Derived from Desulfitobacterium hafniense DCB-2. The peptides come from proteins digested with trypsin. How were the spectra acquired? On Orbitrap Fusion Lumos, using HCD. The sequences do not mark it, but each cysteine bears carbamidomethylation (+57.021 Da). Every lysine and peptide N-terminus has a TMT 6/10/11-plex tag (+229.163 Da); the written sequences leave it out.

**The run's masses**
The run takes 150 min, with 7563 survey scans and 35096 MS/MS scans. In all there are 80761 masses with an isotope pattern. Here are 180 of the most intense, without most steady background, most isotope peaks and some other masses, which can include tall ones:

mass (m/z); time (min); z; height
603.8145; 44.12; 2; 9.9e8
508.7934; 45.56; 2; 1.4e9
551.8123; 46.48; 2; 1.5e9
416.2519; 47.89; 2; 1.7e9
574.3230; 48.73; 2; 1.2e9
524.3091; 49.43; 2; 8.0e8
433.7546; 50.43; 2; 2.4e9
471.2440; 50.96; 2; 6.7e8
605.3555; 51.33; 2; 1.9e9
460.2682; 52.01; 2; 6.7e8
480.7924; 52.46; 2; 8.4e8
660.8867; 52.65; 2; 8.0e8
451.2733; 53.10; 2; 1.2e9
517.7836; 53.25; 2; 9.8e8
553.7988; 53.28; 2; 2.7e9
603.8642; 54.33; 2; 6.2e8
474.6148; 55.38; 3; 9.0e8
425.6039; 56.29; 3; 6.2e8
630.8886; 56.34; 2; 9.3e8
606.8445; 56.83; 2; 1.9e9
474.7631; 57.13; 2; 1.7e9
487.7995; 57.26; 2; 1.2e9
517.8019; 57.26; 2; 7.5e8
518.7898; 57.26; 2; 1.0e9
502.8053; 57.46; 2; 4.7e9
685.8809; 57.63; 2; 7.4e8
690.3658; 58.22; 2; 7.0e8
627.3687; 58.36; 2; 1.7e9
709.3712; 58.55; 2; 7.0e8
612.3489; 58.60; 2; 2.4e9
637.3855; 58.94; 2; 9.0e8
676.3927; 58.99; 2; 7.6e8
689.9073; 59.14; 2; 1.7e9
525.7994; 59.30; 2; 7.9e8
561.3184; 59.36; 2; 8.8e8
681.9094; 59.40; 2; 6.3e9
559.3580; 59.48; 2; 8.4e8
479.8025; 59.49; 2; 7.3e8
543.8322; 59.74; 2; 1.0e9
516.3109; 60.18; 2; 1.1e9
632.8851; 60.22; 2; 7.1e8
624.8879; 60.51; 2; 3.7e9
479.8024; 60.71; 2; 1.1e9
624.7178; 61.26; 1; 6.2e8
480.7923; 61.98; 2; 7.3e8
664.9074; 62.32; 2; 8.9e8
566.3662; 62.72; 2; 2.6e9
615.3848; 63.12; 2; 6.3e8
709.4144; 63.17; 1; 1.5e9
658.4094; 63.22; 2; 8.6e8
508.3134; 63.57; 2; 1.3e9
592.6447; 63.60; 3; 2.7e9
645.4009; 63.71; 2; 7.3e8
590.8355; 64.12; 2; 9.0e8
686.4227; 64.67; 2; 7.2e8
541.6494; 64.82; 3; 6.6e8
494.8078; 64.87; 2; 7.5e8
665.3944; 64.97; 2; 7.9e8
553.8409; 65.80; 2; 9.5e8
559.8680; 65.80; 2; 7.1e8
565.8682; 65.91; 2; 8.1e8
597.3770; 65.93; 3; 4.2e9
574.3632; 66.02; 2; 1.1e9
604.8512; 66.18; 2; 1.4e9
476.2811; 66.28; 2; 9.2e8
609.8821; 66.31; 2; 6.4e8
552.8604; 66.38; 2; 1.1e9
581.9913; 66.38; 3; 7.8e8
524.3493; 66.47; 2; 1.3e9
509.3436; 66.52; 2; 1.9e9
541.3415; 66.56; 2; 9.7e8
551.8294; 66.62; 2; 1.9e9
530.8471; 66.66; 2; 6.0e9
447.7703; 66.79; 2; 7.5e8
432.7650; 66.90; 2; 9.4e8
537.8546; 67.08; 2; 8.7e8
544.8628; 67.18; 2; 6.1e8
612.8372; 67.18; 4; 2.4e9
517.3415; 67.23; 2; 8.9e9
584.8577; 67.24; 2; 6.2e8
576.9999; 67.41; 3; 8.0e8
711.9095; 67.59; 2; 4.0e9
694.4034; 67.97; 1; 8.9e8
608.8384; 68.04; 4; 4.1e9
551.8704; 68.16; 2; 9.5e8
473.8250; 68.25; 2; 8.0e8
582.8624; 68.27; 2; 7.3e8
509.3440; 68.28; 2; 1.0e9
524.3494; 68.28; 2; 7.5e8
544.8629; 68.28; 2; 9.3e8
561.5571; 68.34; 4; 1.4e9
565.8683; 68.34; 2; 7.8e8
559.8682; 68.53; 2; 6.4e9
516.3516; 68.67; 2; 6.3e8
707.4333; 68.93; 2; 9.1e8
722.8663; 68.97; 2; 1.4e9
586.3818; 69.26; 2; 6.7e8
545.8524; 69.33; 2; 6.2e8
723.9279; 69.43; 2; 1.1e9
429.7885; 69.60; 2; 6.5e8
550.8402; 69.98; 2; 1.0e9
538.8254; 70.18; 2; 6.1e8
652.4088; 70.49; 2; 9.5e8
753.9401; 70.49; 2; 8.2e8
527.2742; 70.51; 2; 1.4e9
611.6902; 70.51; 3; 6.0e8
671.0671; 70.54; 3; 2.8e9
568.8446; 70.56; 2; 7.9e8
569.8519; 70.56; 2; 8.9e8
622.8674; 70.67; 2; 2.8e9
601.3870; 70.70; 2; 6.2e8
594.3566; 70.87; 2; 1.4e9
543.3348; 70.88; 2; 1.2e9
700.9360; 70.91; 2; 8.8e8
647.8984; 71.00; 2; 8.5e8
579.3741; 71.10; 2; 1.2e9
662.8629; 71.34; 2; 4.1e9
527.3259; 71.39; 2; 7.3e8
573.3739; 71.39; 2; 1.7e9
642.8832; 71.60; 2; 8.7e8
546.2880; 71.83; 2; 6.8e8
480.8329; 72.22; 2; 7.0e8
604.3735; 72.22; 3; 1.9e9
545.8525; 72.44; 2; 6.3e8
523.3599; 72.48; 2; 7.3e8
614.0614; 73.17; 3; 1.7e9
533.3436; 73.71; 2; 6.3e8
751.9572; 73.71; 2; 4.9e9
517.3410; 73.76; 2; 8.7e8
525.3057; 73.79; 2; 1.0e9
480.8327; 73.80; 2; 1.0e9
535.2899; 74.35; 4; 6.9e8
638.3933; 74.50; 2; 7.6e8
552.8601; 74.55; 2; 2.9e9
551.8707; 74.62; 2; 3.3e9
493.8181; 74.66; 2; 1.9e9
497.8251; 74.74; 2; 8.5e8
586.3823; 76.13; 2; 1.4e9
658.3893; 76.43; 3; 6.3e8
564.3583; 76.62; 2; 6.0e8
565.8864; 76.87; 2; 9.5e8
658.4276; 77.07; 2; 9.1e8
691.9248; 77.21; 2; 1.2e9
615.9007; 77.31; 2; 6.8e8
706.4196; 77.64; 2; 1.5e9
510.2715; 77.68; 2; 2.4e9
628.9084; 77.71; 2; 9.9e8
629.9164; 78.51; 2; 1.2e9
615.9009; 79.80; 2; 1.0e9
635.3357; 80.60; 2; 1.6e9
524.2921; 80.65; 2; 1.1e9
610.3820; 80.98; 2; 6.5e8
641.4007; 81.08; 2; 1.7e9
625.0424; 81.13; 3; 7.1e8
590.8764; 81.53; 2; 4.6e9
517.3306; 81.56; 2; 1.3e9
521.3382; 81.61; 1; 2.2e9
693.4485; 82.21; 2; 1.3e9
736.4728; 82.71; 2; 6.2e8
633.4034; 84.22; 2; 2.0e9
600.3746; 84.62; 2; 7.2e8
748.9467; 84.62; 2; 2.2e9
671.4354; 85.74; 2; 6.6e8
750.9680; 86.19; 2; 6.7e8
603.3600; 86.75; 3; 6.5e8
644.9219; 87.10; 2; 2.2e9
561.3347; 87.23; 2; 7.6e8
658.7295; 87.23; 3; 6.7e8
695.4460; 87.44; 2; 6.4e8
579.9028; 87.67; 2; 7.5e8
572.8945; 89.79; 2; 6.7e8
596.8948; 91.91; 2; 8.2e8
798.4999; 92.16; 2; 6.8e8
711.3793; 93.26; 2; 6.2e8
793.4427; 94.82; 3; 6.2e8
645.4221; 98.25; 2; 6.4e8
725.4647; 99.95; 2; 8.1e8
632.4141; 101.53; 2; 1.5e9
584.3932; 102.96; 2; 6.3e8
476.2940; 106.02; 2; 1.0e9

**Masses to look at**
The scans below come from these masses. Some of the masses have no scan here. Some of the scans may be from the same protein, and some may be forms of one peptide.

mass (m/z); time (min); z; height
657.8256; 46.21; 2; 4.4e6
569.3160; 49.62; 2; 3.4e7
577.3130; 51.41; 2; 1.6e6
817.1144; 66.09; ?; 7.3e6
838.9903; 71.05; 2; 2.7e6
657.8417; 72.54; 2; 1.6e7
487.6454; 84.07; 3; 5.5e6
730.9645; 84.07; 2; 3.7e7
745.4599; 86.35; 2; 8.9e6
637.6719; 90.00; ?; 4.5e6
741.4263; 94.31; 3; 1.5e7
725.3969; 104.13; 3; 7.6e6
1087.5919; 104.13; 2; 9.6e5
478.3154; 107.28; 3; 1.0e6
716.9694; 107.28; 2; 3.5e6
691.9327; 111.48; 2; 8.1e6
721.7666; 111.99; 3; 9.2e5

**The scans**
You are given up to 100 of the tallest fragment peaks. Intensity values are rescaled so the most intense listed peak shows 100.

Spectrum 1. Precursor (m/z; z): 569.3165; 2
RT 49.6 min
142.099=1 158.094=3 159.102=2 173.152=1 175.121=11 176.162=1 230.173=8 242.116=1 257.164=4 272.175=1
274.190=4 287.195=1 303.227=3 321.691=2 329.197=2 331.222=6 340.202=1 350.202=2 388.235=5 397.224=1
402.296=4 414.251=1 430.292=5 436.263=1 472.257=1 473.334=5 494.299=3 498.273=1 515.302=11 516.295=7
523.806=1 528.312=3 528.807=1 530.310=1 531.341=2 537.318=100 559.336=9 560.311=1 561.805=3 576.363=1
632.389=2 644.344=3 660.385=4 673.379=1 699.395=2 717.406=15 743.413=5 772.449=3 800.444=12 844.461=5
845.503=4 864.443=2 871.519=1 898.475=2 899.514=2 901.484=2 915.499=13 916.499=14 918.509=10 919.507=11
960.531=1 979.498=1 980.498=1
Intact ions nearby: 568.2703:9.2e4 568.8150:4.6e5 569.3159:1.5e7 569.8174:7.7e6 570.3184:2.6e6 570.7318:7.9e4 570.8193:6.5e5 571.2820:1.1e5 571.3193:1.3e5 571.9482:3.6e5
Sequence: TVETGM[+15.9949]VR
Estimated probability: 0.99
Alternatives: none found
Source protein: cysteine desulfurase (Dhaf_3910, B8FSD7)
Identified fragments:
537.318,prec-CH4SO^2
717.406,b5
800.444,b6-CH4SO
175.121,y1
515.302,y5-CH4SO
559.336,b3
230.173,intact tag
331.222,b1
430.292,b2
743.413,y7-CH4SO
274.190,y2
402.296,a2
257.164,y2-NH3
660.385,b4
158.094,y1-NH3
644.344,y6-CH4SO
303.227,a1
864.443,b6
531.341,a3
632.389,a4
899.514,b7-CH4SO
699.395,b5-H2O
414.251,y4-CH4SO
560.311,prec-H2O^2

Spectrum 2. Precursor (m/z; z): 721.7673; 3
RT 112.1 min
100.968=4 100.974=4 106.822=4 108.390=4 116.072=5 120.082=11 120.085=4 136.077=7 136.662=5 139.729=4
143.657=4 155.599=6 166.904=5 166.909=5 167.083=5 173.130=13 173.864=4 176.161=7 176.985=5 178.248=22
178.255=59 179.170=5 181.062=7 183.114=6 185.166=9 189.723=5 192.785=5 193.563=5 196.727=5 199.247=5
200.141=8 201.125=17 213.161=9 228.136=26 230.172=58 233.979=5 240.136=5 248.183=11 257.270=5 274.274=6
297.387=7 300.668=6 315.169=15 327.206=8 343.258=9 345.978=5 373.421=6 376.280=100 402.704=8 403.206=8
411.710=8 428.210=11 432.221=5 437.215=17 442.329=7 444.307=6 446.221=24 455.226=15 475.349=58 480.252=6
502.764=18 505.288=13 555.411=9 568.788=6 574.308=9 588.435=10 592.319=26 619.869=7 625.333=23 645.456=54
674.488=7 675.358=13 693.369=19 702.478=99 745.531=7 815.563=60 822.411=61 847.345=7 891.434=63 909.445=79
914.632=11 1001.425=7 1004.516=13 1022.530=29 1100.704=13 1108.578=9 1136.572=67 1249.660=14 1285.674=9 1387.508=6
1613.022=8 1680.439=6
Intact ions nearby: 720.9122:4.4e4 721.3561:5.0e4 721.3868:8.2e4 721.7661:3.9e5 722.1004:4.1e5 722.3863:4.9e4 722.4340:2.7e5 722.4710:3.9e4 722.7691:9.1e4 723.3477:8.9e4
Sequence: TSSSTESLNLVIGGLVK
Estimated probability: 0.99
Alternatives: none found
Source protein: cysteine desulfurase (Dhaf_3910, B8FSD7)
Identified fragments:
376.280,y1
702.478,y5
909.445,b7
1136.572,b9
891.434,b7-H2O
822.411,b6
815.563,y6
475.349,y2
230.172,intact tag
645.456,y4
1022.530,b8
592.319,b4
228.136,int. LN
693.369,b5
201.125,int. SL
315.169,int. SLN
1249.660,b10
675.358,b5-H2O
173.130,int. SL-CO
1004.516,b8-H2O
505.288,b3
914.632,y7
588.435,y3
574.308,b4-H2O
185.166,int. LV-CO
1108.578,a9
213.161,int. LV
200.141,int. LN-CO
327.206,int. NLV
183.114,int. SL-H2O

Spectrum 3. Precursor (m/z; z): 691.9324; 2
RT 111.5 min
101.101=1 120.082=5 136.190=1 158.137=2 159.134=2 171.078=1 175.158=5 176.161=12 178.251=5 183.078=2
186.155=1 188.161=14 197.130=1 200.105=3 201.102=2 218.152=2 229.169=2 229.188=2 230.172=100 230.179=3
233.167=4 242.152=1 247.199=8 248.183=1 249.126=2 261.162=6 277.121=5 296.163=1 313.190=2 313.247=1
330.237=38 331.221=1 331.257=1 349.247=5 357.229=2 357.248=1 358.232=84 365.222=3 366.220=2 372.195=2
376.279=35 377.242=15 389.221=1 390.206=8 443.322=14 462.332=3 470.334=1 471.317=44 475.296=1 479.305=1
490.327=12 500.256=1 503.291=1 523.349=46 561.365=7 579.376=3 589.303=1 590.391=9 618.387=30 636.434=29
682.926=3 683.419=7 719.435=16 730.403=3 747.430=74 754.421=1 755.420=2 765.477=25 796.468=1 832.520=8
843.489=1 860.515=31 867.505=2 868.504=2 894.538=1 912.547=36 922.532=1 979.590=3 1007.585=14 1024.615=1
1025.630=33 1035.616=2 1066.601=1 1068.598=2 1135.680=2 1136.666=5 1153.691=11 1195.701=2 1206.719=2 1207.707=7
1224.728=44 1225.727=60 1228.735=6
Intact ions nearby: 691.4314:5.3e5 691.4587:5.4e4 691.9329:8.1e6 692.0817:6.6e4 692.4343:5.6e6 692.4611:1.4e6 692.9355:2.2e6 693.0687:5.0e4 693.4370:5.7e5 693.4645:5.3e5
Sequence: QLFEIFK
Estimated probability: 0.99
Alternatives: none found
Source protein: Transcriptional regulator, Crp/Fnr family (Dhaf_2618, B8FVD5)
Identified fragments:
230.172,intact tag
358.232,b1
747.430,b4
523.349,y2
471.317,b2
330.237,a1
912.547,y5
376.279,y1
1025.630,y6
860.515,b5
618.387,b3
636.434,y3
765.477,y4
719.435,a4
443.322,a2
1007.585,b6
590.391,a3
832.520,a5
390.206,int. LFE
683.419,prec-NH3^2
261.162,int. LF
120.082,imm F
277.121,int. FE
233.167,int. LF-CO
979.590,a6
730.403,b4-NH3
682.926,prec-H2O^2
249.126,int. FE-CO
372.195,int. LFE-H2O
503.291,int. LFEI
843.489,b5-NH3
894.538,y5-H2O

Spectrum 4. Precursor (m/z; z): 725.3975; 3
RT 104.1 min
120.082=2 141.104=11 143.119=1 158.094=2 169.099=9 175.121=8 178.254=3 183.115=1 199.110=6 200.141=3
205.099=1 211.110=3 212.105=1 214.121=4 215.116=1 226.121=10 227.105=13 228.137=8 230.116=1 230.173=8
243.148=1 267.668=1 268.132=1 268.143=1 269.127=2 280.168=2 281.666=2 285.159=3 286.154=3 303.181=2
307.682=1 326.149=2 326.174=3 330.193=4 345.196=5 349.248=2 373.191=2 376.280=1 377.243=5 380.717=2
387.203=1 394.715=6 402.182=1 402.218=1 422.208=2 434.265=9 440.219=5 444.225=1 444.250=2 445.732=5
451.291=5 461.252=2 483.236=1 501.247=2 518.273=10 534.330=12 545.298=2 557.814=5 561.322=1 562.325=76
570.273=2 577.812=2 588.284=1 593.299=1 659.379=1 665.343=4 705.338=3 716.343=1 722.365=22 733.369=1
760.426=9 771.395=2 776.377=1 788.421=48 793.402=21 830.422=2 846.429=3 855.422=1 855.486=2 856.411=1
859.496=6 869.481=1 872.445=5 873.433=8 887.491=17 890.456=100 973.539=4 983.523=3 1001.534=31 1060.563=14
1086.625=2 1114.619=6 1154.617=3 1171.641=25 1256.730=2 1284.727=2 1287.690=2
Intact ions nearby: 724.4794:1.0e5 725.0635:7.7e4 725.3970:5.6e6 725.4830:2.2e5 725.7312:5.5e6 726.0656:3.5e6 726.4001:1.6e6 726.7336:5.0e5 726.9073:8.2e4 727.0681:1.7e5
Sequence: FGQPEVNLGIPAGFGGTQR
Estimated probability: 0.99
Alternatives: none found
Source protein: short-chain-enoyl-CoA hydratase (Dhaf_2856, B8FXG0)
Identified fragments:
890.456,y9
562.325,b3
788.421,b5
1001.534,b7
1171.641,b9
722.365,y7
793.402,y8
887.491,b6
1060.563,y11
227.105,int. PE
534.330,a3
141.104,int. PA-CO
518.273,y5
226.121,int. QP
760.426,a5
434.265,b2
169.099,int. PA
175.121,y1
228.137,int. NL
873.433,y9-NH3
230.173,intact tag
1114.619,b8
859.496,a6
199.110,int. PE-CO
445.732,y9^2
872.445,y9-H2O
377.243,b1
440.219,int. PEVN
214.121,int. VN
665.343,y6
973.539,a7
285.159,int. NLG
1154.617,b9-NH3
286.154,y2-NH3
326.174,int. PEV
983.523,b7-H2O
705.338,y7-NH3
200.141,int. NL-CO
461.252,y4
545.298,b3-NH3
1287.690,y13
1256.730,a10
1284.727,b10
1086.625,a8
771.395,b5-NH3
373.191,int. PAGF
501.247,y5-NH3
120.082,imm F
349.248,a1
158.094,y1-NH3
303.181,y2
230.116,int. TQ
212.105,int. TQ-H2O
776.377,y8-NH3
659.379,b4
869.481,b6-H2O
387.203,y3-NH3
205.099,int. GF
444.225,y4-NH3

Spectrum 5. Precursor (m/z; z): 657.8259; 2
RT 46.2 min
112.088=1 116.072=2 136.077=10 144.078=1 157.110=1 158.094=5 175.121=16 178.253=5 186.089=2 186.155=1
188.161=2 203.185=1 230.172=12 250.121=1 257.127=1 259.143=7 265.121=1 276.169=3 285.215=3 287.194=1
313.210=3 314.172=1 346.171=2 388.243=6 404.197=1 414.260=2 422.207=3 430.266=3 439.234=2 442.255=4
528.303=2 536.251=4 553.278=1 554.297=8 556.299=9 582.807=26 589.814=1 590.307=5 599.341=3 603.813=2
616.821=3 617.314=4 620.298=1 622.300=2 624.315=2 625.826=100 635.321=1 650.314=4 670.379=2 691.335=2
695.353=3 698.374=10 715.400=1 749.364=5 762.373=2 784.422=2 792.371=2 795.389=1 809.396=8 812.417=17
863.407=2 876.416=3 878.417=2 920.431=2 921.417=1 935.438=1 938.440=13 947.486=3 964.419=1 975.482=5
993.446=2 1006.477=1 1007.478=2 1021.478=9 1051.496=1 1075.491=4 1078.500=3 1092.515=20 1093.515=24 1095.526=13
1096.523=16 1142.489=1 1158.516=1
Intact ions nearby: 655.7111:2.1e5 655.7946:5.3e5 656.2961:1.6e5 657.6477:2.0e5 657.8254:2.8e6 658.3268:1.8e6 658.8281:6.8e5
Sequence: M[+15.9949]ENAANYTR
Estimated probability: 0.99
Alternatives: none found
Source protein: Ribosomal RNA small subunit methyltransferase A (rsmA, B8FY38)
Identified fragments:
625.826,prec-CH4SO^2
812.417,b6-CH4SO
175.121,y1
938.440,y8
230.172,intact tag
698.374,b5-CH4SO
136.077,imm Y
556.299,b3-CH4SO
1021.478,b7-H2O
809.396,y7
259.143,y2-NH3
158.094,y1-NH3
975.482,b7-CH4SO
442.255,b2-CH4SO
536.251,y4-NH3
876.416,b6
695.353,y6
422.207,y3-NH3
276.169,y2
691.335,b4
439.234,y3
624.315,y5
920.431,y8-H2O
792.371,y7-NH3
762.373,b5
553.278,y4
112.088,imm R-NH3
921.417,y8-NH3
157.110,y1-H2O
620.298,b3
257.127,int. NAA

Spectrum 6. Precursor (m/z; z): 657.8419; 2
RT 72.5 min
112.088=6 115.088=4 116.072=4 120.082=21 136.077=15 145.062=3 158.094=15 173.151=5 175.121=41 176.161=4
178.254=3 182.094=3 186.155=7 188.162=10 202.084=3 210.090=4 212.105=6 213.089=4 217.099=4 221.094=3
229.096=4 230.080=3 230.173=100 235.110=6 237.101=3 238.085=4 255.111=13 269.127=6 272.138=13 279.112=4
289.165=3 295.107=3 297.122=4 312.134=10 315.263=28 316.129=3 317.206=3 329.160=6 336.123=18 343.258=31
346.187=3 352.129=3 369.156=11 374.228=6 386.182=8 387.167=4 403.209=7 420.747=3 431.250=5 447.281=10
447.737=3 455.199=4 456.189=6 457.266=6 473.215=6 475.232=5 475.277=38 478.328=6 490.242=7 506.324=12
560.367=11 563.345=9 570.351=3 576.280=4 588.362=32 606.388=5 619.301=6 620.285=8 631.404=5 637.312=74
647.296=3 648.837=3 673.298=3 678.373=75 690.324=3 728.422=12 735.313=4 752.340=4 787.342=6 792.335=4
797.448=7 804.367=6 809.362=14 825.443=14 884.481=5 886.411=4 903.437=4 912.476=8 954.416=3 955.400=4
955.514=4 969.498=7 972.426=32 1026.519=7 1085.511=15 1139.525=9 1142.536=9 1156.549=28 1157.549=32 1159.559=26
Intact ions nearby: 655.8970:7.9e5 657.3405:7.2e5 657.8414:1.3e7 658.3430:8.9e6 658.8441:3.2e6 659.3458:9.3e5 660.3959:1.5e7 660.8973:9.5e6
Sequence: LYGDFSGGNR
Estimated probability: 0.99
Alternatives: none found
Source protein: cysteine desulfurase (Dhaf_3910, B8FSD7)
Identified fragments:
230.173,intact tag
678.373,b4
637.312,y6
175.121,y1
972.426,y9
343.258,b1
315.263,a1
120.082,imm F
336.123,int. YGD
158.094,y1-NH3
136.077,imm Y
809.362,y8
825.443,b5
272.138,y2-NH3
506.324,b2
563.345,b3
386.182,y4-NH3
620.285,y6-NH3
912.476,b6
403.209,y4
490.242,y5
969.498,b7
797.448,a5
1026.519,b8
112.088,imm R-NH3
235.110,int. FS
478.328,a2
329.160,y3-NH3
619.301,y6-H2O
473.215,y5-NH3
884.481,a6
955.400,y9-NH3
752.340,y7
229.096,int. GGN
217.099,int. FS-H2O
735.313,y7-NH3
792.335,y8-NH3
316.129,int. SGGN
346.187,y3
221.094,int. YG
145.062,int. SG
202.084,int. SGG
289.165,y2
648.837,prec-H2O^2
954.416,y9-H2O

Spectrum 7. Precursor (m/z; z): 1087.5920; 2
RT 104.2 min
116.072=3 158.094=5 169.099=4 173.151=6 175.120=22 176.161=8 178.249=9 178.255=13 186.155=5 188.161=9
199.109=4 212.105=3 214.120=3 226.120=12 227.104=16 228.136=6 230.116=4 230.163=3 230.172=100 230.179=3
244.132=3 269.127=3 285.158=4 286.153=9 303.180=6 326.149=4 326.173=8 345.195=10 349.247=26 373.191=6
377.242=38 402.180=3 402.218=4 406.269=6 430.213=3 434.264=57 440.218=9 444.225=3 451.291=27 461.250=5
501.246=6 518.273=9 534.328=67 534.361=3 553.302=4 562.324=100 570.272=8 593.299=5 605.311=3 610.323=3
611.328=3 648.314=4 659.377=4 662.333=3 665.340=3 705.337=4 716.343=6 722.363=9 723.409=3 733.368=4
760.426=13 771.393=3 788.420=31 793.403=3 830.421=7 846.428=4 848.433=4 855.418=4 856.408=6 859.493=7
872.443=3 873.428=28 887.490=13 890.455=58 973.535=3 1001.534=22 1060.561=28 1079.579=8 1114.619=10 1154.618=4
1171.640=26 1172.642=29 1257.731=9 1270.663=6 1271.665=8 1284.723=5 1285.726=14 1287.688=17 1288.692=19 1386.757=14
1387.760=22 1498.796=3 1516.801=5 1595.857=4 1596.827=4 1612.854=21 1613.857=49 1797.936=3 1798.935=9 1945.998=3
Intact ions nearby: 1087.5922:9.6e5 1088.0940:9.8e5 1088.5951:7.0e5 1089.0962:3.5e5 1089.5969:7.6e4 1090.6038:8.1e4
Same neutral mass as scan 4, in a different charge state and at about the same time. Recurring here: that scan's y4, y5, y6, y7, y8, y9, y11 and y13.
Sequence: FGQPEVNLGIPAGFGGTQR
Estimated probability: 0.99
Alternatives: none found
Source protein: short-chain-enoyl-CoA hydratase (Dhaf_2856, B8FXG0)
Identified fragments:
230.172,intact tag
562.324,b3
534.328,a3
890.455,y9
434.264,b2
377.242,b1
788.420,b5
1172.642,b9 M+1
1060.561,y11
873.428,y9-NH3
349.247,a1
1171.640,b9
1001.534,b7
1387.760,y14 M+1
175.120,y1
1612.854,y16
1288.692,y13 M+1
1287.688,y13
227.104,int. PE
1386.757,y14
760.426,a5
887.490,b6
226.120,int. QP
1114.619,b8
286.153,y2-NH3
440.218,int. PEVN
518.273,y5
722.363,y7
326.173,int. PEV
1271.665,y13-NH3 M+1
859.493,a6
228.136,int. NL
1270.663,y13-NH3
406.269,a2
373.191,int. PAGF
303.180,y2
501.246,y5-NH3
461.250,y4
1284.723,b10
158.094,y1-NH3
705.337,y7-NH3
659.377,b4
169.099,int. PA
648.314,y6-NH3
1154.618,b9-NH3
553.302,int. PEVNL
199.109,int. PE-CO
230.116,int. TQ
285.158,int. NLG
973.535,a7
793.403,y8
610.323,int. PEVNLG
665.340,y6
214.120,int. VN
212.105,int. TQ-H2O
430.213,int. PAGFG
771.393,b5-NH3
872.443,y9-H2O
444.225,y4-NH3
1797.936,y18

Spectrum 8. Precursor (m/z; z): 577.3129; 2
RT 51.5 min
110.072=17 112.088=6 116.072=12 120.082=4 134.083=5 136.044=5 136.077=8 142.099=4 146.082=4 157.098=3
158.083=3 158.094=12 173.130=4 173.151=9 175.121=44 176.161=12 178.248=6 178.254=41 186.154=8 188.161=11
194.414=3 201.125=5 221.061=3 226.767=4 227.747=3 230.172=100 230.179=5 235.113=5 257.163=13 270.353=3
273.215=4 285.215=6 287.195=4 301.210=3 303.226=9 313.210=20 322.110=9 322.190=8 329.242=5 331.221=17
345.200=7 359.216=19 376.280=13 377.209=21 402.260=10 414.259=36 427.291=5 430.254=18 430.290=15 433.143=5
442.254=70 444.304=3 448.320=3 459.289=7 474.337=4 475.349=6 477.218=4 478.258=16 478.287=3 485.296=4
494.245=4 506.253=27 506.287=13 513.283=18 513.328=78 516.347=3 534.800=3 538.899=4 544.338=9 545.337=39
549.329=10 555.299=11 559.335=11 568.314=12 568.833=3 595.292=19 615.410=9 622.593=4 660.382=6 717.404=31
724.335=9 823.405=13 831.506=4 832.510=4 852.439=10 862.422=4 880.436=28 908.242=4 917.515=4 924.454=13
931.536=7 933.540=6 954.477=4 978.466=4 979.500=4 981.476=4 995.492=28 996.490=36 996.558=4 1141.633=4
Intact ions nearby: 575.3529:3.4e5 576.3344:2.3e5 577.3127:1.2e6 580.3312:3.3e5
Against scan 1, the neutral mass is about 15.99 Da heavier. Shared peaks include that scan's b1, b2, b3, b4, b5 and y1. Shifted by that mass: scan 1's b6 to 880.436.
Sequence: TVETGM[+31.9898]VR
Estimated probability: 0.90
Alternatives: none found
Source protein: cysteine desulfurase (Dhaf_3910, B8FSD7)
Identified fragments:
230.172,intact tag
175.121,y1
717.404,b5
880.436,b6
595.292,y5
331.221,b1
430.290,b2
823.405,y7
257.163,y2-NH3
158.094,y1-NH3
559.335,b3
852.439,a6
724.335,y6
322.110,int. TGM[+31.9898]
303.226,a1
112.088,imm R-NH3
660.382,b4
494.245,y4
477.218,y4-NH3
979.500,b7
862.422,b6-H2O

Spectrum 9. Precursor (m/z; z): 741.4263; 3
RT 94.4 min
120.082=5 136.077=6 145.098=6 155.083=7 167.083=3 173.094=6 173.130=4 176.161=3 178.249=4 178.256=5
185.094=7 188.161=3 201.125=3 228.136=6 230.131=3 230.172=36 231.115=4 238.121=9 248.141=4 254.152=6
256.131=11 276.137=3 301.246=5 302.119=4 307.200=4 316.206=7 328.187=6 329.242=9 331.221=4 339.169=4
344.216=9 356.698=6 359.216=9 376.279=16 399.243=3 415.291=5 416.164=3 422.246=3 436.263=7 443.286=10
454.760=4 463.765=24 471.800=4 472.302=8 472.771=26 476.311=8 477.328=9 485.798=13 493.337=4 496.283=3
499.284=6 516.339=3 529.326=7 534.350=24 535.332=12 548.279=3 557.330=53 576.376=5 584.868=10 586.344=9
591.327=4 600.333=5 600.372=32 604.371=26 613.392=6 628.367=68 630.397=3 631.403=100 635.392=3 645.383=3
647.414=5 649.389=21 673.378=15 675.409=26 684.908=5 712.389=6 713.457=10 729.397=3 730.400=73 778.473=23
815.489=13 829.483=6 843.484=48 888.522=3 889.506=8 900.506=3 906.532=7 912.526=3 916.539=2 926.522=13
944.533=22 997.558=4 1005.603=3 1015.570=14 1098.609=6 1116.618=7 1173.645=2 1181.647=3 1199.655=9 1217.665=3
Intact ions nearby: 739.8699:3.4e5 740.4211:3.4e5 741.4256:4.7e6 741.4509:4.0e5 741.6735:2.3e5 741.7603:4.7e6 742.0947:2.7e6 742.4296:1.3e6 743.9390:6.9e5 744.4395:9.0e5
Sequence: ELGGSGITATTVQFPGTK
Estimated probability: 0.99
Alternatives: none found
Source protein: Flagellar Assembly Protein A N-terminal region domain-containing protein (Dhaf_4099, B8FTL6)
Identified fragments:
631.403,y4
730.400,b6
843.484,b7
230.172,intact tag
534.350,y3
778.473,y5
944.533,b8
376.279,y1
673.378,b5
1015.570,b9
926.522,b8-H2O
815.489,a7
256.131,int. PGT
586.344,b4
238.121,int. PGT-H2O
477.328,y2
359.216,b1
1199.655,b11-H2O
889.506,y6-NH3
472.302,b2
316.206,y4^2
1116.618,b10
529.326,b3
155.083,int. PG
906.532,y6
228.136,int. VQ
613.392,y4-H2O
1098.609,b10-H2O
173.094,int. TA
145.098,int. TA-CO
712.389,b6-H2O
120.082,imm F
173.130,int. TV-CO
248.141,int. QF-CO
307.200,y4-H2O^2
331.221,a1
997.558,b9-H2O
645.383,a5
1005.603,y7
516.339,y3-H2O
201.125,int. TV
276.137,int. QF
1217.665,b11
888.522,y6-H2O
916.539,a8

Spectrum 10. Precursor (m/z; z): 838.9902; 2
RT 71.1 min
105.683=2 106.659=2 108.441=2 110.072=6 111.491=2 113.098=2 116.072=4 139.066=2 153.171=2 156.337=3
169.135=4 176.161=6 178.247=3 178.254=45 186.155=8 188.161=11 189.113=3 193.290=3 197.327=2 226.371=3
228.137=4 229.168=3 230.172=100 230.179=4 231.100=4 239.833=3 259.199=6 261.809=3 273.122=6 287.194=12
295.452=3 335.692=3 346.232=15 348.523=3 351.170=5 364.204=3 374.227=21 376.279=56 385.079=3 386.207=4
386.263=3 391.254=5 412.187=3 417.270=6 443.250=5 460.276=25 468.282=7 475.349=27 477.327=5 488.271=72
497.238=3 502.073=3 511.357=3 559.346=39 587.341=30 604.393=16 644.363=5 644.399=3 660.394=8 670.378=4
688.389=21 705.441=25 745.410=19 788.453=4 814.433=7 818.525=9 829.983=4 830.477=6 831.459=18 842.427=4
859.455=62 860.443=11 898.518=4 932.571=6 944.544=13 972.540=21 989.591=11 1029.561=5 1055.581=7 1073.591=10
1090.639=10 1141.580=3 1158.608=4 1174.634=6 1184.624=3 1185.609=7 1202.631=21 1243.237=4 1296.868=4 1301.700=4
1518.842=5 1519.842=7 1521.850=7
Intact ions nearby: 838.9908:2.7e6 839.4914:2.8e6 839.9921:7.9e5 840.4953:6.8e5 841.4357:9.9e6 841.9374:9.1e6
Sequence: GSNVTGNITEVK
Estimated probability: 0.99
Alternatives: none found
Source protein: cysteine desulfurase (Dhaf_3910, B8FSD7)
Identified fragments:
230.172,intact tag
488.271,b3
859.455,b7
376.279,y1
559.346,a4
587.341,b4
475.349,y2
705.441,y4
460.276,a3
972.540,b8
1202.631,b10
374.227,b2
688.389,b5
745.410,b6
831.459,a7
604.393,y3
346.232,a2
944.544,a8
287.194,b1
989.591,y7
1073.591,b9
1090.639,y8
818.525,y5
660.394,a5
1185.609,b10-NH3
1055.581,b9-H2O
932.571,y6
1174.634,a10
273.122,int. TGN
830.477,prec-NH3^2
259.199,a1
228.137,int. NI
670.378,b5-H2O
231.100,int. TE
386.207,int. TGNI
842.427,b7-NH3
829.983,prec-H2O^2
1301.700,b11
1184.624,b10-H2O

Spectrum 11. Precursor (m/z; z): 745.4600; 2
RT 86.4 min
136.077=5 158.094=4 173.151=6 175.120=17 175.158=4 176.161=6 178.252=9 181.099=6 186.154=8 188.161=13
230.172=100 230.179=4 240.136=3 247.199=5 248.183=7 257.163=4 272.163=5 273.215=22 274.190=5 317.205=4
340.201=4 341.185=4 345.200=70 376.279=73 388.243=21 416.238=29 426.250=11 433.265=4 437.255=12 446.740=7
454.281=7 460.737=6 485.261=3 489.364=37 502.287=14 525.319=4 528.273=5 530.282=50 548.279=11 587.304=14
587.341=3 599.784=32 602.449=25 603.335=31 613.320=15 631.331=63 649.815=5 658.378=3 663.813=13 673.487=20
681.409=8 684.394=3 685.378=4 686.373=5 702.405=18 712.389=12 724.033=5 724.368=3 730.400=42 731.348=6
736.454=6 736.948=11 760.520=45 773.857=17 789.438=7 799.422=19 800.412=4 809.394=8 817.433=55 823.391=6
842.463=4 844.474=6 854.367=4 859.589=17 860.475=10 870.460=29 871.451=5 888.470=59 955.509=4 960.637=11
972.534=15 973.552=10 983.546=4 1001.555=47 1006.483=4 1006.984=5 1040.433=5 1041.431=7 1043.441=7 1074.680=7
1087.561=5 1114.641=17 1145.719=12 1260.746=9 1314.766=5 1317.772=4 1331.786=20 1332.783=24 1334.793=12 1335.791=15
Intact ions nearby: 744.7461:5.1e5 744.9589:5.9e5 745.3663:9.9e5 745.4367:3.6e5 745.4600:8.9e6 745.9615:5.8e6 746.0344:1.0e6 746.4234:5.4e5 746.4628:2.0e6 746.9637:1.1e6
Sequence: DANTVSALIK
Estimated probability: 0.99
Alternatives: none found
Source protein: Prokaryotic membrane lipoprotein lipid attachment site profile (Dhaf_0273, B8G0S2)
Identified fragments:
230.172,intact tag
376.279,y1
345.200,b1
631.331,b4
888.470,b7
817.433,b6
530.282,b3
1001.555,b8
760.520,y5
730.400,b5
489.364,y2
603.335,a4
416.238,b2
870.460,b7-H2O
602.449,y3
388.243,a2
673.487,y4
799.422,b6-H2O
702.405,a5
859.589,y6
1114.641,b9
613.320,b4-H2O
502.287,a3
712.389,b5-H2O
1145.719,y9
960.637,y7
736.948,prec-NH3^2
860.475,a7
789.438,a6
1074.680,y8
736.454,prec-H2O^2
871.451,b7-NH3
272.163,int. SAL
800.412,b6-NH3
983.546,b8-H2O
317.205,a1

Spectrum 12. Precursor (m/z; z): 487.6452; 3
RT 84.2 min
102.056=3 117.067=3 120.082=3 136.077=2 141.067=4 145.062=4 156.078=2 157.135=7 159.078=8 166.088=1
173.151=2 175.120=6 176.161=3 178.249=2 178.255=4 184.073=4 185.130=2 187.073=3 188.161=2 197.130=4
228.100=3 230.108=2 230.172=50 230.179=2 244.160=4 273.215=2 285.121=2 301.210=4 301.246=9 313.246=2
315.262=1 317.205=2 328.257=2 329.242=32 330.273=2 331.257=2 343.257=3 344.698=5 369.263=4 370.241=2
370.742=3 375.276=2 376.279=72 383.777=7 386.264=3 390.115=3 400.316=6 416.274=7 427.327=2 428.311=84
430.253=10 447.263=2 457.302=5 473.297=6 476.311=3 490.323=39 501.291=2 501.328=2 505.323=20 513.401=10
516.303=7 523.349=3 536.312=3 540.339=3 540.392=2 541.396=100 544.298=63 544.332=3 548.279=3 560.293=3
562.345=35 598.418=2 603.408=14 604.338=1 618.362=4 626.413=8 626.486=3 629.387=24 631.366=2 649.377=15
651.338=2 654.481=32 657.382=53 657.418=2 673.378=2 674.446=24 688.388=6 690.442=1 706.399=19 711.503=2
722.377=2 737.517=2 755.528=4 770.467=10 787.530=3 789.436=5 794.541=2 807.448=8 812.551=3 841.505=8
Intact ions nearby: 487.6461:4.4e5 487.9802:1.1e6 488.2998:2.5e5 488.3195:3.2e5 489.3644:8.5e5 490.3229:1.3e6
Sequence: VVILTGSGEK
Estimated probability: 0.99
Alternatives: none found
Source protein: short-chain-enoyl-CoA hydratase (Dhaf_2856, B8FXG0)
Identified fragments:
541.396,b3
428.311,b2
376.279,y1
230.172,intact tag
562.345,y3
329.242,b1
654.481,b4
505.323,y2
706.399,y5
649.377,y4
513.401,a3
301.246,a1
807.448,y6
159.078,int. TG
688.388,y5-H2O
400.316,a2
344.698,y5-H2O^2
789.436,y6-H2O
244.160,y2-H2O^2
755.528,b5
145.062,int. GS
141.067,int. TG-H2O
187.073,int. GE
117.067,int. GS-CO
544.332,y3-H2O
102.056,imm E
812.551,b6
626.486,a4
737.517,b5-H2O
631.366,y4-H2O
794.541,b6-H2O

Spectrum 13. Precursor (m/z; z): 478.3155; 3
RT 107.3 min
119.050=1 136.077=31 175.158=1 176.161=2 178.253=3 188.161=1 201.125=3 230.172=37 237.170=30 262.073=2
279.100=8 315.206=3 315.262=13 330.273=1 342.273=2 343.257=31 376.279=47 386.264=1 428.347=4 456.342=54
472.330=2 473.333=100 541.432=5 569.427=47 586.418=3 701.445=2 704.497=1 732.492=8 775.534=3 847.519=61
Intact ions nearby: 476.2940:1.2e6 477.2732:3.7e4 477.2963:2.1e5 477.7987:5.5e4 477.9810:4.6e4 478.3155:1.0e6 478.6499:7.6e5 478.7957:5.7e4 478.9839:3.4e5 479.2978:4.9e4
Sequence: ILIYDLPK
Estimated probability: 0.99
Alternatives: none found
Source protein: Transcriptional regulator, Crp/Fnr family (Dhaf_2618, B8FVD5)
Identified fragments:
473.333,y2
847.519,b5
456.342,b2
376.279,y1
569.427,b3
230.172,intact tag
136.077,imm Y
343.257,b1
237.170,y2^2
315.262,a1
732.492,b4
279.100,int. YD
541.432,a3
428.347,a2
586.418,y3
701.445,y4
704.497,a4

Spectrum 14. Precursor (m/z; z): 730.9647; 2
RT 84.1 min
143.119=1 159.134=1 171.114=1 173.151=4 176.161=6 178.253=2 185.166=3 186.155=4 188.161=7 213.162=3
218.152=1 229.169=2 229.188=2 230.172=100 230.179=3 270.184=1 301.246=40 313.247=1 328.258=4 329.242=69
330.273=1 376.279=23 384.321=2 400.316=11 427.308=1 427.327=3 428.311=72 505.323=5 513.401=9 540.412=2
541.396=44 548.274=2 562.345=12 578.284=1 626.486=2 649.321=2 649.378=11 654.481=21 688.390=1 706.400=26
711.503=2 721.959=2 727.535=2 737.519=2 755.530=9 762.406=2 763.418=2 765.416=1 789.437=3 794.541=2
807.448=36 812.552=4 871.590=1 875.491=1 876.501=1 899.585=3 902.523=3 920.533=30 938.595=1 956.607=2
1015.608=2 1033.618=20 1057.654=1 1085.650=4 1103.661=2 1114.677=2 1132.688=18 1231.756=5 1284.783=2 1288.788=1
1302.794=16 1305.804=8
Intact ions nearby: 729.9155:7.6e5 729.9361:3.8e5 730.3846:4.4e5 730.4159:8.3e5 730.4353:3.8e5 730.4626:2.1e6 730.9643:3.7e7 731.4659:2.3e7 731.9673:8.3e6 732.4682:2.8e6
Same neutral mass as scan 12, at another charge and at about the same time. Recurring here: scan 12's b5, b6, y1, y2, y3, y4, y5 and y6.
Sequence: VVILTGSGEK
Estimated probability: 0.99
Alternatives: none found
Source protein: short-chain-enoyl-CoA hydratase (Dhaf_2856, B8FXG0)
Identified fragments:
230.172,intact tag
428.311,b2
329.242,b1
541.396,b3
301.246,a1
807.448,y6
920.533,y7
706.400,y5
376.279,y1
654.481,b4
1033.618,y8
1132.688,y9
562.345,y3
400.316,a2
649.378,y4
513.401,a3
755.530,b5
505.323,y2
812.552,b6
1085.650,b9
899.585,b7
185.166,int. VI-CO
213.162,int. VI
789.437,y6-H2O
902.523,y7-H2O
626.486,a4
721.959,prec-H2O^2
737.519,b5-H2O
794.541,b6-H2O
1015.608,y8-H2O
956.607,b8
727.535,a5
1114.677,y9-H2O
688.390,y5-H2O
1057.654,a9
871.590,a7
938.595,b8-H2O

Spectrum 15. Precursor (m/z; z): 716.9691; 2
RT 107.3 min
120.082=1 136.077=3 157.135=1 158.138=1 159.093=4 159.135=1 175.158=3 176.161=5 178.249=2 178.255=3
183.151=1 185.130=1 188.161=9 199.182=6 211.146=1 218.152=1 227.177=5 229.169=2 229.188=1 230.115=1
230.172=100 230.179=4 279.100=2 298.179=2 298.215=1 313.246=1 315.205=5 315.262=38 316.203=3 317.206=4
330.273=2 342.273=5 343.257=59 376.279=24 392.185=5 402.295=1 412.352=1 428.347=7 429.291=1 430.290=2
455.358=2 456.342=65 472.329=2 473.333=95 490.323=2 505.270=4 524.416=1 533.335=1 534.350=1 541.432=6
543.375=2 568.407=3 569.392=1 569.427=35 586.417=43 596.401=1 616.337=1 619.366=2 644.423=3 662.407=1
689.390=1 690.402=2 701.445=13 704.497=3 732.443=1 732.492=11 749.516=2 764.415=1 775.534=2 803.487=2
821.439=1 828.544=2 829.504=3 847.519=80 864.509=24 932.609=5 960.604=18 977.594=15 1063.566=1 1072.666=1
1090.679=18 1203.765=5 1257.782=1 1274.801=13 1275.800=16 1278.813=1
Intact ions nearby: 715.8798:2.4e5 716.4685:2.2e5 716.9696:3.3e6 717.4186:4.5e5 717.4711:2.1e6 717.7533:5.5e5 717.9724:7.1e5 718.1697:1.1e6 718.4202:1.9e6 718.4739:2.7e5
Same neutral mass as scan 13, in a different charge state and at about the same time. The peaks in common include that scan's b2, b3, b4, b5, y1, y2, y3 and y4.
Sequence: ILIYDLPK
Estimated probability: 0.99
Alternatives: none found
Source protein: Transcriptional regulator, Crp/Fnr family (Dhaf_2618, B8FVD5)
Identified fragments:
230.172,intact tag
473.333,y2
847.519,b5
456.342,b2
343.257,b1
586.417,y3
315.262,a1
569.427,b3
864.509,y5
376.279,y1
960.604,b6
1090.679,y7
977.594,y6
701.445,y4
732.492,b4
428.347,a2
199.182,int. LI-CO
541.432,a3
392.185,int. IYD
227.177,int. LI
932.609,a6
505.270,int. LIYD
568.407,y3-H2O
829.504,b5-H2O
136.077,imm Y
704.497,a4
279.100,int. YD
211.146,int. LP
1072.666,y7-H2O
569.392,y3-NH3
183.151,int. LP-CO

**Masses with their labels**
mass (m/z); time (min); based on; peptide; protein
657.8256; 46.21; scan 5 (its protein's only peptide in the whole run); M[+15.9949]ENAANYTR; rsmA (rests on one peptide)
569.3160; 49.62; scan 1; TVETGM[+15.9949]VR; cysteine desulfurase (B8FSD7)
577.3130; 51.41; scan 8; TVETGM[+31.9898]VR; cysteine desulfurase (B8FSD7)
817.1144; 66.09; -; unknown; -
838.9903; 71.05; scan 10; GSNVTGNITEVK; cysteine desulfurase (B8FSD7)
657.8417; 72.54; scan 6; LYGDFSGGNR; cysteine desulfurase (B8FSD7)
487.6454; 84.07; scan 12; VVILTGSGEK; short-chain-enoyl-CoA hydratase (B8FXG0)
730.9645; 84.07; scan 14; VVILTGSGEK; short-chain-enoyl-CoA hydratase (B8FXG0)
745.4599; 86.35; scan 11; DANTVSALIK; Prokaryotic membrane lipoprotein lipid attachment site profile (B8G0S2)
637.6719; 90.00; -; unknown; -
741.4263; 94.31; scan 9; ELGGSGITATTVQFPGTK; Flagellar Assembly Protein A N-terminal region domain-containing protein (B8FTL6)
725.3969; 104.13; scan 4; FGQPEVNLGIPAGFGGTQR; short-chain-enoyl-CoA hydratase (B8FXG0)
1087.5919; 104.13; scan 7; FGQPEVNLGIPAGFGGTQR; short-chain-enoyl-CoA hydratase (B8FXG0)
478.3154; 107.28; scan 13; ILIYDLPK; Transcriptional regulator, Crp/Fnr family (B8FVD5)
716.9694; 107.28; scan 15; ILIYDLPK; Transcriptional regulator, Crp/Fnr family (B8FVD5)
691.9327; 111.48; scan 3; QLFEIFK; Transcriptional regulator, Crp/Fnr family (B8FVD5)
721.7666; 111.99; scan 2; TSSSTESLNLVIGGLVK; cysteine desulfurase (B8FSD7)

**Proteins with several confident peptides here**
- Scans 1, 2, 6, 8 and 10: 4 peptides of cysteine desulfurase (Dhaf_3910, B8FSD7). These scans cover residues 68-84, 142-153, 288-297 and 341-348 of its 376 residues.
- Scans 3, 13 and 15: 2 peptides of Transcriptional regulator, Crp/Fnr family (Dhaf_2618, B8FVD5). These scans cover residues 107-113 and 210-217 of its 228 residues.
- Scans 4, 7, 12 and 14: 2 peptides of short-chain-enoyl-CoA hydratase (Dhaf_2856, B8FXG0). These scans cover residues 51-60 and 130-148 of its 260 residues.